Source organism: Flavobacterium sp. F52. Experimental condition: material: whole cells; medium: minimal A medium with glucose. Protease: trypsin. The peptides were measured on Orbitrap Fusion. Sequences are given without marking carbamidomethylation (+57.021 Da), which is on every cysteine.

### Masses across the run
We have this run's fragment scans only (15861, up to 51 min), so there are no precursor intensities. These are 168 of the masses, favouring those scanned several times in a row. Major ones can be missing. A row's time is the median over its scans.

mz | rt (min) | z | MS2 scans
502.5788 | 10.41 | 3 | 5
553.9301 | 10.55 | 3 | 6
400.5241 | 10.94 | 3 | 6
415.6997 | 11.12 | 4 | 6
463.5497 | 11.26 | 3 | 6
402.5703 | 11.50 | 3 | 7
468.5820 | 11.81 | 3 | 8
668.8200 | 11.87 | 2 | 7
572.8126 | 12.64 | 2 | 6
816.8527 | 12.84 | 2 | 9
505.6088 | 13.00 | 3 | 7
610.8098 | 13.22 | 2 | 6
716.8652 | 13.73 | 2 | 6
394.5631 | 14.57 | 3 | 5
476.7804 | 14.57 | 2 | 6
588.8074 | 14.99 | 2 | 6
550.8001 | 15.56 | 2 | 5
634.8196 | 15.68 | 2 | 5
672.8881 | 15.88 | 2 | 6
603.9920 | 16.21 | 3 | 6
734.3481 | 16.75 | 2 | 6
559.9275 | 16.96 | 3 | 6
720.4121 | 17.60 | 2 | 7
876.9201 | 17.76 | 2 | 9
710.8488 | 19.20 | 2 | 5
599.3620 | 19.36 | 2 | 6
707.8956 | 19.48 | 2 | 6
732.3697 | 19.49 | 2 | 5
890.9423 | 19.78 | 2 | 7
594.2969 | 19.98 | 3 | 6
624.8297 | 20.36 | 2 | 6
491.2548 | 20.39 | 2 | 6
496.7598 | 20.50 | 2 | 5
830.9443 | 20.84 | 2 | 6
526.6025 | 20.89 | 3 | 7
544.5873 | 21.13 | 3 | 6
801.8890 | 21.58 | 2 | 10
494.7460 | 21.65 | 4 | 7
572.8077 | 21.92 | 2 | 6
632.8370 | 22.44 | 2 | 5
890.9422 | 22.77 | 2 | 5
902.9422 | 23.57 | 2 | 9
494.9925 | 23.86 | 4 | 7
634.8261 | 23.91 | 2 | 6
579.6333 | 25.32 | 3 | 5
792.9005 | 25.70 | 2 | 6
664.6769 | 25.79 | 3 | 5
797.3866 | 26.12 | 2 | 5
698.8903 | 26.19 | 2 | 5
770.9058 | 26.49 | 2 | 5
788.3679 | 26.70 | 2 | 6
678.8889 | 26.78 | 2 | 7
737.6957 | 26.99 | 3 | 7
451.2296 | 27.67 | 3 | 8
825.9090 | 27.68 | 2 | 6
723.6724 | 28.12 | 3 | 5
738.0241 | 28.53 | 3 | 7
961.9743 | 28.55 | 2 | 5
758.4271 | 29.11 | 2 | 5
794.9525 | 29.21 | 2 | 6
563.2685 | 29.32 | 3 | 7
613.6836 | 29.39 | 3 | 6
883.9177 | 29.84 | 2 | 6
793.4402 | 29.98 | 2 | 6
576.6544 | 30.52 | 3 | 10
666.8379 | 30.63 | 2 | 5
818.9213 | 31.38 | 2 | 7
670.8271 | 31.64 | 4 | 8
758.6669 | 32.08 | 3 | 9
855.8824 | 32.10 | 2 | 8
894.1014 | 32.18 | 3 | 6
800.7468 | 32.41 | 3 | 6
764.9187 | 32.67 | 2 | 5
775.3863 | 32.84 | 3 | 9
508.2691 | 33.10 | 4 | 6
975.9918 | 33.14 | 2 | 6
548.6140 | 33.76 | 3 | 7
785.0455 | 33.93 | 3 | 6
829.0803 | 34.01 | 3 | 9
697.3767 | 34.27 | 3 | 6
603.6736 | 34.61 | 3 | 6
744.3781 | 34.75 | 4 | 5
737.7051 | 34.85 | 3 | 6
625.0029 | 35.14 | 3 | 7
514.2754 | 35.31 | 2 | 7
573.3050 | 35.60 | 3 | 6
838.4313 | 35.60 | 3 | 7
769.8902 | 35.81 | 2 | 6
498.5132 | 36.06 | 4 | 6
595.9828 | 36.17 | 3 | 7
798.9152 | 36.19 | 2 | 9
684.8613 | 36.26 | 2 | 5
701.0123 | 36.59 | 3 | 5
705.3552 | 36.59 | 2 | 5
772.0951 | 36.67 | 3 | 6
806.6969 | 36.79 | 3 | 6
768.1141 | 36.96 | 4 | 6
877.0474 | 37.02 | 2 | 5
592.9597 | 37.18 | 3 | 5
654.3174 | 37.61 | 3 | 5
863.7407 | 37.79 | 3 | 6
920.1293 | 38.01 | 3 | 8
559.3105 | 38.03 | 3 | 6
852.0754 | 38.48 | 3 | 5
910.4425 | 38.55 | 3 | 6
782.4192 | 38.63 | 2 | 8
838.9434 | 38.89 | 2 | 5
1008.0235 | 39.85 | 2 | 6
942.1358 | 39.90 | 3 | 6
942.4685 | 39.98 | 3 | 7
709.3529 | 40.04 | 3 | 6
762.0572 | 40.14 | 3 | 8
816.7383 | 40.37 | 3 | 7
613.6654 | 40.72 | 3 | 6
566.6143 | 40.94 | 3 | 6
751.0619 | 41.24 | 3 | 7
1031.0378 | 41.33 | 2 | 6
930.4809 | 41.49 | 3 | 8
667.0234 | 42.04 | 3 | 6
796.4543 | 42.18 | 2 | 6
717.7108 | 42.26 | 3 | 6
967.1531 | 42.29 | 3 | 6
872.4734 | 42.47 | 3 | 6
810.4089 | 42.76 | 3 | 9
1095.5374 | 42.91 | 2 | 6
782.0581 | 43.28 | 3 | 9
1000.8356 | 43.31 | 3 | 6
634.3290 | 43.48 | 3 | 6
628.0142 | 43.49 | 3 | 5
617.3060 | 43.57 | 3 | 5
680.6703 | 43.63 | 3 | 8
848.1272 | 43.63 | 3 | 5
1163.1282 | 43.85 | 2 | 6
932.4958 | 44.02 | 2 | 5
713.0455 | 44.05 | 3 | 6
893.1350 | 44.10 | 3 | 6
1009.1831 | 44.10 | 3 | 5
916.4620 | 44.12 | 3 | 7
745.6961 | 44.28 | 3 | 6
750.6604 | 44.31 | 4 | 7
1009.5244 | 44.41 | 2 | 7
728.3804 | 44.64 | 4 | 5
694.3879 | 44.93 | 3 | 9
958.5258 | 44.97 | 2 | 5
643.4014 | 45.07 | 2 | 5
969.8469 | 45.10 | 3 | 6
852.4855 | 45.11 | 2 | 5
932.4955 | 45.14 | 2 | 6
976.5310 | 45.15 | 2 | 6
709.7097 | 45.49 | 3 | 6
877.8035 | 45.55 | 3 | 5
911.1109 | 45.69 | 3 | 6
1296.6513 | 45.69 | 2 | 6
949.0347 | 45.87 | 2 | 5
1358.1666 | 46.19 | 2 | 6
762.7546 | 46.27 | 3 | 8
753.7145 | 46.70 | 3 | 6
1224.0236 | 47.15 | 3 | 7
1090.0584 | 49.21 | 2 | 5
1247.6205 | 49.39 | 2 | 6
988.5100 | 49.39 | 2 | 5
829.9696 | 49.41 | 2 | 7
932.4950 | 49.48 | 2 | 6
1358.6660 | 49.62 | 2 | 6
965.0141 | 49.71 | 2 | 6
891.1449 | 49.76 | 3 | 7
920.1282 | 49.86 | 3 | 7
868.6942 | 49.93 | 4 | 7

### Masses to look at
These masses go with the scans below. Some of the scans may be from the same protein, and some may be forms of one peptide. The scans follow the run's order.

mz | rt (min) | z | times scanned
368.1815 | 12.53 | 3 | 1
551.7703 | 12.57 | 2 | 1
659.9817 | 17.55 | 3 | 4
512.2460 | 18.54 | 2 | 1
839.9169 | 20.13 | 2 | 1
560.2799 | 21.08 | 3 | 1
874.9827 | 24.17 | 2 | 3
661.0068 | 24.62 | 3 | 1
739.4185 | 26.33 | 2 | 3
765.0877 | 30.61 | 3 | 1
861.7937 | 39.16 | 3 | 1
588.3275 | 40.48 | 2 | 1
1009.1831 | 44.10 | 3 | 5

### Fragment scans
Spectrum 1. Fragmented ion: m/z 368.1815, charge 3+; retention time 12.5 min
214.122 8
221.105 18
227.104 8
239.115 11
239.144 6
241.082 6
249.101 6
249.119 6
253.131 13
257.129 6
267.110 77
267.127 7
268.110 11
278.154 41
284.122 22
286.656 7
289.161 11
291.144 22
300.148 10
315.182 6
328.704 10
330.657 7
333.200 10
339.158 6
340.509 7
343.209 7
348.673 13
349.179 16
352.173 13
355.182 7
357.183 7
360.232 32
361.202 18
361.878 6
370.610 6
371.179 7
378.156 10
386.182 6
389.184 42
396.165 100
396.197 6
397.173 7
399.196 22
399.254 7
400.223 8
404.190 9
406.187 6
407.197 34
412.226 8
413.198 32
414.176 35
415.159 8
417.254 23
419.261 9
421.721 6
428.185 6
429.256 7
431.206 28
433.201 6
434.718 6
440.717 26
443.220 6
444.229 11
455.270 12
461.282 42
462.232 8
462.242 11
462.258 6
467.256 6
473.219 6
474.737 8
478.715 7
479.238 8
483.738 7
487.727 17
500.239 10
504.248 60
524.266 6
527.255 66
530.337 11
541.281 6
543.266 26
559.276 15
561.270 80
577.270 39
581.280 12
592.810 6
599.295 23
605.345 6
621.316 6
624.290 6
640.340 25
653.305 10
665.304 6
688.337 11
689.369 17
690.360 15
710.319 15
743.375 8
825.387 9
Top candidate: HEFKGPEMK (prob. 99%)
Peak identities:
227.104 → internal-PE
239.115 → a2
249.101 → b2-H2O
267.110 → b2
278.154 → y2
284.122 → internal-GPE
291.144 → b5-H2O^2
300.148 → b5^2
348.673 → b6^2
386.182 → a3
389.184 → y3-H2O
396.165 → b3-H2O
404.190 → b7-H2O^2
407.197 → y3
413.198 → b7^2
414.176 → b3
462.232 → internal-EFKG
474.737 → y8-NH3^2
478.715 → b8^2
504.248 → y4
524.266 → b4-H2O
543.266 → y5-H2O
561.270 → y5
581.280 → b5-H2O
599.295 → b5
689.369 → y6
825.387 → b7

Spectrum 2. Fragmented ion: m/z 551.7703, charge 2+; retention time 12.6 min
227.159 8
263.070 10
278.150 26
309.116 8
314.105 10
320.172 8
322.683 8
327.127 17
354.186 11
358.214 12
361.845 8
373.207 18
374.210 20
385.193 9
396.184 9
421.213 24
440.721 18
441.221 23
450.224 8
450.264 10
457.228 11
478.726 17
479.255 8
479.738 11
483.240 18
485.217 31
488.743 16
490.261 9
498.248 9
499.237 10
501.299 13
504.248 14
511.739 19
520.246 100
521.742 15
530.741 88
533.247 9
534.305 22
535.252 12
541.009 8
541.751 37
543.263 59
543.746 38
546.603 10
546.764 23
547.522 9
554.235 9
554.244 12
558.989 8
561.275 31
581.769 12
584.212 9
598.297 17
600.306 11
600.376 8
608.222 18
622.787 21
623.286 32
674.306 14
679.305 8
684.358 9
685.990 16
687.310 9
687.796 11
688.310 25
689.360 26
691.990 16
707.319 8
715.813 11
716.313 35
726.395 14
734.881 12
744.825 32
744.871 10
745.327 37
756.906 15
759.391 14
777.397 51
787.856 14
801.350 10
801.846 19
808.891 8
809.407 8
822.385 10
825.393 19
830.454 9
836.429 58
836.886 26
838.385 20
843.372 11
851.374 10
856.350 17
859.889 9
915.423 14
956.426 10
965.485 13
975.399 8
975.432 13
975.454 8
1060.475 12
The same neutral mass as scan 1, at another charge and at about the same time. Shared peaks include scan 1's b7, b8^2, y2, y4, y5 and y6.
Top candidate: HEFKGPEMK (prob. 99%)
Peak identities:
278.150 → y2
478.726 → b8^2
483.240 → y8^2
504.248 → y4
543.263 → p-NH3^2
561.275 → y5
689.360 → y6
825.393 → b7
836.429 → y7
956.426 → b8
965.485 → y8

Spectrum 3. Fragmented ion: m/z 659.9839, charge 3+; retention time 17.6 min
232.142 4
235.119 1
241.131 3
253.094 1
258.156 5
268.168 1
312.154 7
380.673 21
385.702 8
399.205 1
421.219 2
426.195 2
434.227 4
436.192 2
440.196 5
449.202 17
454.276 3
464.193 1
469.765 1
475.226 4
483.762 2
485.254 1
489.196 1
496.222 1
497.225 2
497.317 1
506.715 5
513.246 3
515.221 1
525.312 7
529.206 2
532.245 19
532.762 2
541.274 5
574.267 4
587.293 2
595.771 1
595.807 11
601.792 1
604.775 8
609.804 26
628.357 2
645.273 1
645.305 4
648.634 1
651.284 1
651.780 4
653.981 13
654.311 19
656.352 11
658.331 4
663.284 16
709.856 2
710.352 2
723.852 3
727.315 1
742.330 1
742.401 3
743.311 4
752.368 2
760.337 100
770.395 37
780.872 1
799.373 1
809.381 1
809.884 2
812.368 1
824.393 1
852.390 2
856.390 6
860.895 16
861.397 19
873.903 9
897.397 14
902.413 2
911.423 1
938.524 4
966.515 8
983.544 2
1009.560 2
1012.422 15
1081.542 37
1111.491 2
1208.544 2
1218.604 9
Top candidate: TRPVAMNPVDHPMGGGEGR (prob. 99%)
From: Large ribosomal subunit protein uL2 (rplB, A0AAC9D0A3, Flavobacterium anhuiense)
Peak identities:
232.142 → y2
235.119 → internal-HP
241.131 → b2-NH3
253.094 → internal-DH
258.156 → b2
312.154 → internal-PVD
380.673 → y8^2
385.702 → b7^2
399.205 → internal-PVAM
426.195 → internal-NPVD
434.227 → b8^2
440.196 → y9-H2O^2
449.202 → y9^2
454.276 → b4
475.226 → y5
483.762 → b9^2
497.317 → a5
506.715 → y10^2
513.246 → internal-PVAMN
515.221 → y6-NH3
525.312 → b5
529.206 → internal-PMGGGE
532.245 → y6
532.762 → b10-NH3^2
541.274 → b10^2
574.267 → y17^3
595.771 → y12-H2O^2
604.775 → y12^2
609.804 → b11^2
628.357 → a6
645.273 → y7-H2O
653.981 → p-H2O^3
654.311 → p-NH3^3
656.352 → b6
658.331 → b12^2
663.284 → y7
723.852 → b13^2
727.315 → y14^2
742.330 → y8-H2O
742.401 → a7
743.311 → y8-NH3
752.368 → b14^2
760.337 → y8
770.395 → b7
780.872 → b15^2
809.381 → b16^2
809.884 → b16^2+i
812.368 → y16^2
852.390 → y17-NH3^2
860.895 → y17^2
861.397 → y17^2+i
873.903 → b17^2
897.397 → y9
902.413 → b18^2
938.524 → a9
966.515 → b9
1012.422 → y10
1081.542 → b10
1111.491 → y11
1208.544 → y12
1218.604 → b11

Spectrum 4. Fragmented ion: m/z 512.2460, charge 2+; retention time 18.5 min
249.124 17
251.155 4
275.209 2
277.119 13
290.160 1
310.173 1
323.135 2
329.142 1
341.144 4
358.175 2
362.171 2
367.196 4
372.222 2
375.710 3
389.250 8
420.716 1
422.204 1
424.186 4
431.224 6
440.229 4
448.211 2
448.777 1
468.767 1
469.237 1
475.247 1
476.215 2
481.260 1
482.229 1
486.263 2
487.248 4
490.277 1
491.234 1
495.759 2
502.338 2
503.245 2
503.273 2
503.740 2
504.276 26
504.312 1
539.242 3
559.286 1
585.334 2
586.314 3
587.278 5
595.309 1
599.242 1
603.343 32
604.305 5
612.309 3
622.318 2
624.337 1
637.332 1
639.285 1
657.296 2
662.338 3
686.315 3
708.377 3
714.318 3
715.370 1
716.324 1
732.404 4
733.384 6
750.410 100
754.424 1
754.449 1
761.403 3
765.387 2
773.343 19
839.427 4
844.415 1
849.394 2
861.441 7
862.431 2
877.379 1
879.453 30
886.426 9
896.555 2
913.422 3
Top candidate: HVTFGDGYK (prob. 90%)
From: Protein-L-isoaspartate O-methyltransferase (pcm, A0A444VSG8, Flavobacterium anhuiense)
Peak identities:
310.173 → y2
367.196 → y3
503.245 → p-H2O^2
539.242 → y5
639.285 → b6-H2O
657.296 → b6
686.315 → y6
714.318 → b7
877.379 → b8
886.426 → y8

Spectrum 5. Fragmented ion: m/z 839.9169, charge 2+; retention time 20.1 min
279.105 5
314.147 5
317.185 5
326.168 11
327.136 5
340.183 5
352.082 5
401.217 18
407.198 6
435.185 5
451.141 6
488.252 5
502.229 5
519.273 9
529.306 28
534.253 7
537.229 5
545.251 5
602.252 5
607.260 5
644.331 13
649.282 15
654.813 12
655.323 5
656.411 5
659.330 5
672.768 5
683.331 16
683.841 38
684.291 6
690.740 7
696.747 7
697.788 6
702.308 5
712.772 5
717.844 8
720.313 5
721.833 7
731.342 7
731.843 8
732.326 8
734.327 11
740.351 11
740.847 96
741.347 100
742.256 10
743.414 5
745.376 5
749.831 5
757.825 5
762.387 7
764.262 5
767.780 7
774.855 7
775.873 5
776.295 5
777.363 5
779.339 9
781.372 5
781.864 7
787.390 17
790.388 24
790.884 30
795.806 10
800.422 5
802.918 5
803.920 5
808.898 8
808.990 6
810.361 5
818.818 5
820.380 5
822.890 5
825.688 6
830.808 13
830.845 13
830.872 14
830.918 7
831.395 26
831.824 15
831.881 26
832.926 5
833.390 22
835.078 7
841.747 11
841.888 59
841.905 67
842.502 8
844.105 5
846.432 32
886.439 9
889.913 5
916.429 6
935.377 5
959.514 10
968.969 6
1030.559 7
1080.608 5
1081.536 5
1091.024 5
Top candidate: VVN(+0.98)GYDAITTDKPER (prob. 98%)
From: Large ribosomal subunit protein uL2 (rplB, A0AAC9D0A3, Flavobacterium anhuiense)
Peak identities:
401.217 → y3
435.185 → internal-VN(+0.98)GY
451.141 → internal-N(+0.98)GYD
529.306 → y4
534.253 → b5
644.331 → y5
649.282 → b6
654.813 → y11^2
683.331 → y12^2
702.308 → b7-H2O
720.313 → b7
731.843 → y13-H2O^2
732.326 → y13-NH3^2
740.847 → y13^2
741.347 → y13^2+i
745.376 → y6
781.372 → y14-H2O^2
781.864 → y14-NH3^2
790.388 → y14^2
790.884 → y14^2+i
830.918 → p-H2O^2
831.395 → p-NH3^2
833.390 → b8
846.432 → y7
916.429 → b9-H2O
959.514 → y8
1030.559 → y9

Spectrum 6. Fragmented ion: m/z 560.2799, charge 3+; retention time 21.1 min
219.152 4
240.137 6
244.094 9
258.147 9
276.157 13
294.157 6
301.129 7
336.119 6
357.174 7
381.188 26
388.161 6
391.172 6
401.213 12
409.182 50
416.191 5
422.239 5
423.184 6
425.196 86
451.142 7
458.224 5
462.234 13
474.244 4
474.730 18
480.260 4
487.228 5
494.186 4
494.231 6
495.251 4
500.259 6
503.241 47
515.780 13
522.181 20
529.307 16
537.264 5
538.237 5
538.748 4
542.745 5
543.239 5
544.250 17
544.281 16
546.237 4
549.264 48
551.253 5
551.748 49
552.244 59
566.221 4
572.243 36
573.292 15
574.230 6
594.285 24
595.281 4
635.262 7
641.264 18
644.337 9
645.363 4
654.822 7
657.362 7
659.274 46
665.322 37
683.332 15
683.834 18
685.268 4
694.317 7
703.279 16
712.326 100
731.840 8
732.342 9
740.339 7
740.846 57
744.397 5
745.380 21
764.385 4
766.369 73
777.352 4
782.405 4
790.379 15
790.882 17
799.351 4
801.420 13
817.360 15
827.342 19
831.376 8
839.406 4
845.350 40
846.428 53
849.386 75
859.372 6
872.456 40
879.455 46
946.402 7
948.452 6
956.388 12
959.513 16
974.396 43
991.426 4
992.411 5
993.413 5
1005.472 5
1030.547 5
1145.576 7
Same neutral mass as scan 5, at another charge. The peaks in common include that scan's y6, y7, y8, y9, y11^2, y12^2, y13^2 and y14^2.
Top candidate: VVN(+0.98)GYDAITTDKPER (prob. 99%)
From: Large ribosomal subunit protein uL2 (rplB, A0AAC9D0A3, Flavobacterium anhuiense)
Peak identities:
401.213 → y3
480.260 → y8^2
494.231 → y13^3
515.780 → y9^2
529.307 → y4
573.292 → y10^2
644.337 → y5
654.822 → y11^2
683.332 → y12^2
683.834 → y12^2+i
731.840 → y13-H2O^2
732.342 → y13-H2O^2+i
740.846 → y13^2
745.380 → y6
790.379 → y14^2
790.882 → y14^2+i
846.428 → y7
959.513 → y8
1030.547 → y9
1145.576 → y10

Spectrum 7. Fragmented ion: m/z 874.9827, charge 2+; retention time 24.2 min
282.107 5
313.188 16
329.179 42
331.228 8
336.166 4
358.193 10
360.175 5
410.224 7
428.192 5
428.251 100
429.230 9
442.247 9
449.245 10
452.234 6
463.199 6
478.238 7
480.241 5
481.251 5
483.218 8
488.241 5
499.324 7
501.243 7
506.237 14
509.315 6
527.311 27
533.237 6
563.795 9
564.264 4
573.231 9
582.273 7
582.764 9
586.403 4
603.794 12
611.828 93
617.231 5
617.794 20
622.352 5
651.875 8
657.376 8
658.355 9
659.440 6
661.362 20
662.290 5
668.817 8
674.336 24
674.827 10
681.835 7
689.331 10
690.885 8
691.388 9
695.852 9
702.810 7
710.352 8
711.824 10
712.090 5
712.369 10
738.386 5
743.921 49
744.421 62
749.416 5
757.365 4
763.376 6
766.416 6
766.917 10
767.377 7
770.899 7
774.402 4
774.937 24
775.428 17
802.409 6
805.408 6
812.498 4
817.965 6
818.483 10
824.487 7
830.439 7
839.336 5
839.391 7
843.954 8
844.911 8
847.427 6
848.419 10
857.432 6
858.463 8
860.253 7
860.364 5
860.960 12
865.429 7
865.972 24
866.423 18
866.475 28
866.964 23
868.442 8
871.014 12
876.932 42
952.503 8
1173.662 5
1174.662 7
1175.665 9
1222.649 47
Top candidate: TVQVVPHITNEIKDR (prob. 90%)
From: CTP synthase (pyrG, A0A444VUG9, Flavobacterium anhuiense)
Peak identities:
329.179 → b3
428.251 → b4
429.230 → y7-H2O^2
499.324 → a5
509.315 → b5-H2O
527.311 → b5
611.828 → y10^2
657.376 → b12-H2O^2
661.362 → y11^2
766.416 → y13-NH3^2
774.402 → y6
774.937 → y13^2
857.432 → y7-H2O
865.972 → p-H2O^2
866.475 → p-NH3^2
1222.649 → y10

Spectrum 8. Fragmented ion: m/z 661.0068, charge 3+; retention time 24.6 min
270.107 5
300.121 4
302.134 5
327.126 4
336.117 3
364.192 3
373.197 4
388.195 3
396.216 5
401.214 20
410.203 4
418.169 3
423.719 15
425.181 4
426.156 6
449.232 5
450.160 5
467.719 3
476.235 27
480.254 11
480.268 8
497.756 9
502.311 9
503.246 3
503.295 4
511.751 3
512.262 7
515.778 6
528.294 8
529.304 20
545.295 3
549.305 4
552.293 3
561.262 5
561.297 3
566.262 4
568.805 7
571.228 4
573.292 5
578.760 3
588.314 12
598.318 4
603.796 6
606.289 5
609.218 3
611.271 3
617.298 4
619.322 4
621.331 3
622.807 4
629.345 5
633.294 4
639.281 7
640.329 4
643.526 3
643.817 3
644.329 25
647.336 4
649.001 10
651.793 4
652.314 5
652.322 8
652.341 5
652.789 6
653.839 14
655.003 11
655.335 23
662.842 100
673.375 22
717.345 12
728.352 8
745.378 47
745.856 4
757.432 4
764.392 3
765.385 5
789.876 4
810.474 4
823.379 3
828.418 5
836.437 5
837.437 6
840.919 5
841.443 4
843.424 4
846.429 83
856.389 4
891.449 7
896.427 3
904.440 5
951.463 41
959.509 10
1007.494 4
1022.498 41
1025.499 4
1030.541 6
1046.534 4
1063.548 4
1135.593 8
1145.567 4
Against scan 5, the neutral mass is about 302.18 Da heavier. Recurring here: that scan's y3, y4, y5, y6, y7, y8 and y9. Moved by the same mass: scan 5's b5 to 836.437 (b7 here), b6 to 951.463 (b8 here), b7 to 1022.498 (b9 here), b8 to 1135.593 (b10 here).
Top candidate: FRVVNGYDAITTDKPER (prob. 99%)
From: Large ribosomal subunit protein uL2 (rplB, A0AAC9D0A3, Flavobacterium anhuiense)
Peak identities:
336.117 → internal-GYD
364.192 → y6-H2O^2
373.197 → y6^2
401.214 → y3
410.203 → b7-NH3^2
423.719 → y7^2
450.160 → internal-NGYD
467.719 → b8-NH3^2
476.235 → b8^2
480.268 → y8^2
502.311 → b4
503.246 → b9-NH3^2
511.751 → b9^2
515.778 → y9^2
529.304 → y4
573.292 → y10^2
644.329 → y5
655.003 → p-H2O^3
655.335 → p-NH3^3
673.375 → b6
728.352 → y6-NH3
745.378 → y6
789.876 → y14^2
828.418 → y7-H2O
836.437 → b7
846.429 → y7
951.463 → b8
959.509 → y8
1022.498 → b9
1030.541 → y9
1135.593 → b10
1145.567 → y10

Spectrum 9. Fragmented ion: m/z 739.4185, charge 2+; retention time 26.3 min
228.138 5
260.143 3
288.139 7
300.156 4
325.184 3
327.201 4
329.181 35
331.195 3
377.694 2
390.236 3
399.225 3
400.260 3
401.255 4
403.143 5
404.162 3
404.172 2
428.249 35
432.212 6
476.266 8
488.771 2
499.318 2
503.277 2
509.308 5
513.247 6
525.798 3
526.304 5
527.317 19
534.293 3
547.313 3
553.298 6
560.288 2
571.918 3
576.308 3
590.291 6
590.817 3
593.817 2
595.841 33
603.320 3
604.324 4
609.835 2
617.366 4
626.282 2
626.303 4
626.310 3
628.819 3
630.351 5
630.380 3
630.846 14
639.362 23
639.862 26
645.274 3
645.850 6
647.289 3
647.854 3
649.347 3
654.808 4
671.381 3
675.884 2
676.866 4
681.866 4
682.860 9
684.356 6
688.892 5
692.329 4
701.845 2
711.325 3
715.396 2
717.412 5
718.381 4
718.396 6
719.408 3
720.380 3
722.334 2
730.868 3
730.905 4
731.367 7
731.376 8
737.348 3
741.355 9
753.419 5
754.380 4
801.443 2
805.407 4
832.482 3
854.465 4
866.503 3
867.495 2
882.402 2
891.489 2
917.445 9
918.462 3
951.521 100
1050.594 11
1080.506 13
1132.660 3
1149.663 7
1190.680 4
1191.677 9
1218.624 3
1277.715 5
Relative to scan 7, the neutral mass is about 271.13 Da lighter. The peaks in common include scan 7's b3, b4 and b5. Shifted by that mass, divided by the ion's charge: that scan's y6 to 503.277 (y4 here), y10 to 951.521 (y8 here), y10^2 to 476.266 (y8^2 here), y11^2 to 525.798 (y9^2 here), y13^2 to 639.362 (y11^2 here).
Top candidate: TVQVVPHITNEIK (prob. 99%)
From: CTP synthase (pyrG, A0A444VUG9, Flavobacterium anhuiense)
Peak identities:
327.201 → internal-VQV
329.181 → b3
428.249 → b4
476.266 → y8^2
499.318 → a5
503.277 → y4
509.308 → b5-H2O
525.798 → y9^2
527.317 → b5
604.324 → y5
609.835 → b11^2
630.351 → y11-H2O^2
630.846 → y11-NH3^2
639.362 → y11^2
639.862 → y11^2+i
688.892 → y12^2
692.329 → internal-PHITNE
717.412 → y6
730.905 → p-NH3^2
854.465 → y7
951.521 → y8
1050.594 → y9
1149.663 → y10
1218.624 → b11
1277.715 → y11

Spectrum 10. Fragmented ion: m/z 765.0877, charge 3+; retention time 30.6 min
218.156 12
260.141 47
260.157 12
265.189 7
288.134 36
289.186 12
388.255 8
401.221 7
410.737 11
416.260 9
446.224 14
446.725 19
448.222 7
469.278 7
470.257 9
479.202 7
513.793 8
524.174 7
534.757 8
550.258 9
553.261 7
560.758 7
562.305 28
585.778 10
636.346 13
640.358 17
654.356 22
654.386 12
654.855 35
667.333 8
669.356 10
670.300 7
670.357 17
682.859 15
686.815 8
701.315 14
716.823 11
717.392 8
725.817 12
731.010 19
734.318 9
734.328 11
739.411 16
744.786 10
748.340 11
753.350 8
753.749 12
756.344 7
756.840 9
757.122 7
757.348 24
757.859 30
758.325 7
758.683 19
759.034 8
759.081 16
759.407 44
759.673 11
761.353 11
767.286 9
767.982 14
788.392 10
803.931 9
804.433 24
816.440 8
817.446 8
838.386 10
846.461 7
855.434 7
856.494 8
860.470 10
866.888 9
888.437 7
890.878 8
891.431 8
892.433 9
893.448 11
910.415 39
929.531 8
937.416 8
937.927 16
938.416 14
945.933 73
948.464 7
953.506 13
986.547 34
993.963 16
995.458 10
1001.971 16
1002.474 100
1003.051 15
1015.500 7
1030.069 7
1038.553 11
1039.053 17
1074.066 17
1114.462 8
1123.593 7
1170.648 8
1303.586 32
Top candidate: RLSPSLTTVSQHGIEIGEVAAK (prob. 99%)
Peak identities:
289.186 → y3
388.255 → y4
469.278 → b9-H2O^2
562.305 → y11^2
654.356 → b12^2
654.386 → b6
654.855 → b12^2+i
682.859 → b13^2
739.411 → b14^2
759.081 → p-H2O^3
759.407 → p-NH3^3
803.931 → b15^2
816.440 → y8
817.446 → y8+i
856.494 → b8
860.470 → b16^2
929.531 → y9
953.506 → b18^2
986.547 → y10
1003.051 → b19^2
1038.553 → b20^2
1039.053 → b20^2+i
1074.066 → b21^2
1123.593 → y11
1170.648 → b11

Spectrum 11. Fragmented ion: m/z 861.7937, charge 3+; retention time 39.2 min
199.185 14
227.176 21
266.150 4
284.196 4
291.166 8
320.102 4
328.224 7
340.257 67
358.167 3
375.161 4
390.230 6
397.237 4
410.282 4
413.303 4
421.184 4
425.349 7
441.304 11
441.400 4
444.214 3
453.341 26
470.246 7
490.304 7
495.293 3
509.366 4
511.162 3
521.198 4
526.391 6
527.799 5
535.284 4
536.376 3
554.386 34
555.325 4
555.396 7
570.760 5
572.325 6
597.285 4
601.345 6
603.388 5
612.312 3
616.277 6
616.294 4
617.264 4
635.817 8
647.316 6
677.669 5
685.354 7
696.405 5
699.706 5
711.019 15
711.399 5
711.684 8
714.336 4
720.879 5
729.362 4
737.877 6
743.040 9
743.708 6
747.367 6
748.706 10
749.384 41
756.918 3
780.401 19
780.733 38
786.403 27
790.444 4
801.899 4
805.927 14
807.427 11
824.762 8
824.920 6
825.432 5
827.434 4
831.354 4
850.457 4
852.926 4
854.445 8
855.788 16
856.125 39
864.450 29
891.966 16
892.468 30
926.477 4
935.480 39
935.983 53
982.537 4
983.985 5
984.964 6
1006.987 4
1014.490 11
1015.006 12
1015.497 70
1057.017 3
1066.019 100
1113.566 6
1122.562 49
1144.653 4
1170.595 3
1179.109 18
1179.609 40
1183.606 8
Top candidate: LILLTCSATIGAVSNSDHQLVVSGK (prob. 99%)
From: Large ribosomal subunit protein uL2 (rplB, A0AAC9D0A3, Flavobacterium anhuiense)
Peak identities:
227.176 → b2
291.166 → y3
328.224 → internal-LLT
340.257 → b3
390.230 → y4
425.349 → a4
441.304 → internal-ILLT
453.341 → b4
526.391 → a5
535.284 → y10^2
536.376 → b5-H2O
554.386 → b5
635.817 → y12^2
685.354 → y13^2
696.405 → b6-H2O
720.879 → y14^2
749.384 → y15^2
786.403 → y23^3
805.927 → y16^2
855.788 → p-H2O^3
856.125 → p-NH3^3
891.966 → y18^2
892.468 → y18^2+i
926.477 → y19-H2O^2
935.480 → y19^2
935.983 → y19^2+i
982.537 → y9
1006.987 → y20-NH3^2
1015.497 → y20^2
1057.017 → y21-H2O^2
1066.019 → y21^2
1113.566 → y22-H2O^2
1122.562 → y22^2
1170.595 → y23-NH3^2
1179.109 → y23^2
1179.609 → y23^2+i
1183.606 → y11

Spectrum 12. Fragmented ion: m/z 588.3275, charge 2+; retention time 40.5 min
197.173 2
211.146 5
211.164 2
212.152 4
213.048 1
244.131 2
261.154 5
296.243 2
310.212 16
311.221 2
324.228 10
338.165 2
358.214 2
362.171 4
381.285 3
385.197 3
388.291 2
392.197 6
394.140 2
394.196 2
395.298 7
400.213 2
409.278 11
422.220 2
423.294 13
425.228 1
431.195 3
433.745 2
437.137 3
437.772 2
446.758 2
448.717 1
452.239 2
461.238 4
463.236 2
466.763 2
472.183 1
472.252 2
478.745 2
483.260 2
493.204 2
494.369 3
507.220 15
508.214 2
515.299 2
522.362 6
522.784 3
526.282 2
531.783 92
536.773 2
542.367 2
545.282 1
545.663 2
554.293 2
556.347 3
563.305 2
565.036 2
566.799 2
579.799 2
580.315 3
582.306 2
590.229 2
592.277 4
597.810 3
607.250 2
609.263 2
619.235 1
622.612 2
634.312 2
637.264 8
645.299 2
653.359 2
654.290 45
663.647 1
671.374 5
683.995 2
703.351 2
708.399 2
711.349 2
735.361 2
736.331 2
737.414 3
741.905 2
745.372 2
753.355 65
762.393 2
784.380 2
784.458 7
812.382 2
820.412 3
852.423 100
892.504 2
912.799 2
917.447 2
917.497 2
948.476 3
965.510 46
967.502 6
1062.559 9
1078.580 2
Top candidate: LPIVVFDMNK (prob. 99%)
From: Uridylate kinase (pyrH, A0AAC9GHZ7, Flavobacterium anhuiense)
Peak identities:
211.146 → b2
244.131 → y2-NH3
261.154 → y2
310.212 → internal-PIV
324.228 → b3
362.171 → internal-VFD
392.197 → y3
394.140 → internal-FDM
395.298 → a4
409.278 → internal-PIVV
423.294 → b4
461.238 → internal-VVFD
483.260 → y8^2
494.369 → a5
507.220 → y4
522.362 → b5
522.784 → y9-H2O^2
531.783 → y9^2
556.347 → internal-PIVVF
637.264 → y5-NH3
654.290 → y5
671.374 → internal-PIVVFD
736.331 → y6-NH3
753.355 → y6
784.458 → b7
852.423 → y7
948.476 → y8-NH3
965.510 → y8
1062.559 → y9

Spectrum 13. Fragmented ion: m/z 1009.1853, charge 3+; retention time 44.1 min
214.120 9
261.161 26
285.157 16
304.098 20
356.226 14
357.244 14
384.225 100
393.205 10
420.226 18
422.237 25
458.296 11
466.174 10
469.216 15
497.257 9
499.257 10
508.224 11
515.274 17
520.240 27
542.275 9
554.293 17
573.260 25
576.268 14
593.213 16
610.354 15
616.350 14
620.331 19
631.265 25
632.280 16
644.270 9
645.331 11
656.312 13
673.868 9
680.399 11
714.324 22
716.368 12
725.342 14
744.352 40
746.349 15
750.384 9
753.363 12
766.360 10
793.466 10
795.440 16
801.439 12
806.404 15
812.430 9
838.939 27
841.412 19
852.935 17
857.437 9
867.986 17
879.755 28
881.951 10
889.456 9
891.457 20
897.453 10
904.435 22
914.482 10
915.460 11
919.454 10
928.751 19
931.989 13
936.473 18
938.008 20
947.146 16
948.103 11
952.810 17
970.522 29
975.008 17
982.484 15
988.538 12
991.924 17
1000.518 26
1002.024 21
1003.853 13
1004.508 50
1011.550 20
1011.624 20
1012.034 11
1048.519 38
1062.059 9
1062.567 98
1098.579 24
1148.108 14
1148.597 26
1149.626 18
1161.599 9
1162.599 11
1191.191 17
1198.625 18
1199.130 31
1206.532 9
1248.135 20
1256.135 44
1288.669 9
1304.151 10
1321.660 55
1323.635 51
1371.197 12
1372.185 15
Top candidate: GLNVMDTTAFTLSQENKLPIVVFDMNK (prob. 90%)
From: Uridylate kinase (pyrH, A0AAC9GHZ7, Flavobacterium anhuiense)
Peak identities:
285.157 → b3
384.225 → b4
497.257 → b5-H2O
515.274 → b5
714.324 → b7-NH3
753.363 → y6
938.008 → y16^2
982.484 → b18^2
988.538 → y17^2
1062.059 → y18^2
1062.567 → y9
1148.108 → y20^2
1198.625 → y21^2
1199.130 → y21^2+i
1256.135 → y22^2
1321.660 → y23^2
1371.197 → y24^2

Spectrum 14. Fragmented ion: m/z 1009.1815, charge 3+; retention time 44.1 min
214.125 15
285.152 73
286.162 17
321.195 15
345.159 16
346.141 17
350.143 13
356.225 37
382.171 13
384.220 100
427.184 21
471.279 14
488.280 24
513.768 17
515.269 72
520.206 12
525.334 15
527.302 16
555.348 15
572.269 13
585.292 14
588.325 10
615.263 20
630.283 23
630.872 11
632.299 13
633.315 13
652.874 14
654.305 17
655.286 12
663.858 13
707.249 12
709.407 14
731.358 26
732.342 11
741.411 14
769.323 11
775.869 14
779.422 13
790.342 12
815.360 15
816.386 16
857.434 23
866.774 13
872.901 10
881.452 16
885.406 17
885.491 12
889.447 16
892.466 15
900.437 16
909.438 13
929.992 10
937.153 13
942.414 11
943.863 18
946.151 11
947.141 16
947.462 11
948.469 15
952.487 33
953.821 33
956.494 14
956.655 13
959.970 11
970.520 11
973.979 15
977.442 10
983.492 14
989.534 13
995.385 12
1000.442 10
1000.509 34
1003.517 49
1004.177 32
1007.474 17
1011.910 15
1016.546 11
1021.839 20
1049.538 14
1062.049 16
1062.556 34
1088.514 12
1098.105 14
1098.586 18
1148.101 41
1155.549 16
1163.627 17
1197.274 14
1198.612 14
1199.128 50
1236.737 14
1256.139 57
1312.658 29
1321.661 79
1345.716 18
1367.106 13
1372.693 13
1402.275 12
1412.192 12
Same precursor as scan 13 and at about the same time. Shared peaks include scan 13's b4, b5, y9, y18^2, y20^2, y21^2, y22^2 and y23^2.
Top candidate: GLNVMDTTAFTLSQENKLPIVVFDMNK (prob. 90%)
From: Uridylate kinase (pyrH, A0AAC9GHZ7, Flavobacterium anhuiense)
Peak identities:
285.152 → b3
345.159 → internal-NVM
346.141 → internal-VMD
356.225 → a4
384.220 → b4
515.269 → b5
588.325 → y10^2
630.283 → b6
709.407 → y12^2
815.360 → b8-NH3
881.452 → y15^2
885.406 → b9-H2O
948.469 → y8-NH3
973.979 → b18-NH3^2
1003.517 → p-NH3^3
1062.049 → y18^2
1062.556 → y9
1148.101 → y20^2
1198.612 → y21^2
1256.139 → y22^2
1312.658 → y23-H2O^2
1321.661 → y23^2
Another precursor seems to contribute: AMLEDIAILTGGTVISEER, charge 2, m/z 1009.52; its peaks: y5 633.315, b8 857.434, b9 970.520, y13 1345.716

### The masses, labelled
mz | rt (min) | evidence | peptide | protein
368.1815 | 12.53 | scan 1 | HEFKGPEMK | -
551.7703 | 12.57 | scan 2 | HEFKGPEMK | -
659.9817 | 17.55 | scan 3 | TRPVAMNPVDHPMGGGEGR | rplB
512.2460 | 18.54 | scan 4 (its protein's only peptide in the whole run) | HVTFGDGYK | pcm (rests on one peptide)
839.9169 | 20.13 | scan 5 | VVN(+0.98)GYDAITTDKPER | rplB
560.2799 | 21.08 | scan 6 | VVN(+0.98)GYDAITTDKPER | rplB
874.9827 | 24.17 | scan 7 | TVQVVPHITNEIKDR | pyrG
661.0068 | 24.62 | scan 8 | FRVVNGYDAITTDKPER | rplB
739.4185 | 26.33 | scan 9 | TVQVVPHITNEIK | pyrG
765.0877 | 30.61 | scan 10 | RLSPSLTTVSQHGIEIGEVAAK | -
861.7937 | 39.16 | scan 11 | LILLTCSATIGAVSNSDHQLVVSGK | rplB
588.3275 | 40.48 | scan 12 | LPIVVFDMNK | pyrH
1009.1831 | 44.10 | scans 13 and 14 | GLNVMDTTAFTLSQENKLPIVVFDMNK | pyrH

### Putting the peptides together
- Scans 3, 5, 6, 8 and 11: 4 peptides of Large ribosomal subunit protein uL2 (rplB, A0AAC9D0A3, Flavobacterium anhuiense). These scans cover residues 15-31, 183-207 and 220-238 of its 274 residues.
- Scans 7 and 9: 2 peptides of CTP synthase (pyrG, A0A444VUG9, Flavobacterium anhuiense). These scans cover residues 113-127 of its 537 residues.
- Scans 12, 13 and 14: 2 peptides of Uridylate kinase (pyrH, A0AAC9GHZ7, Flavobacterium anhuiense). These scans cover residues 190-216 of its 235 residues.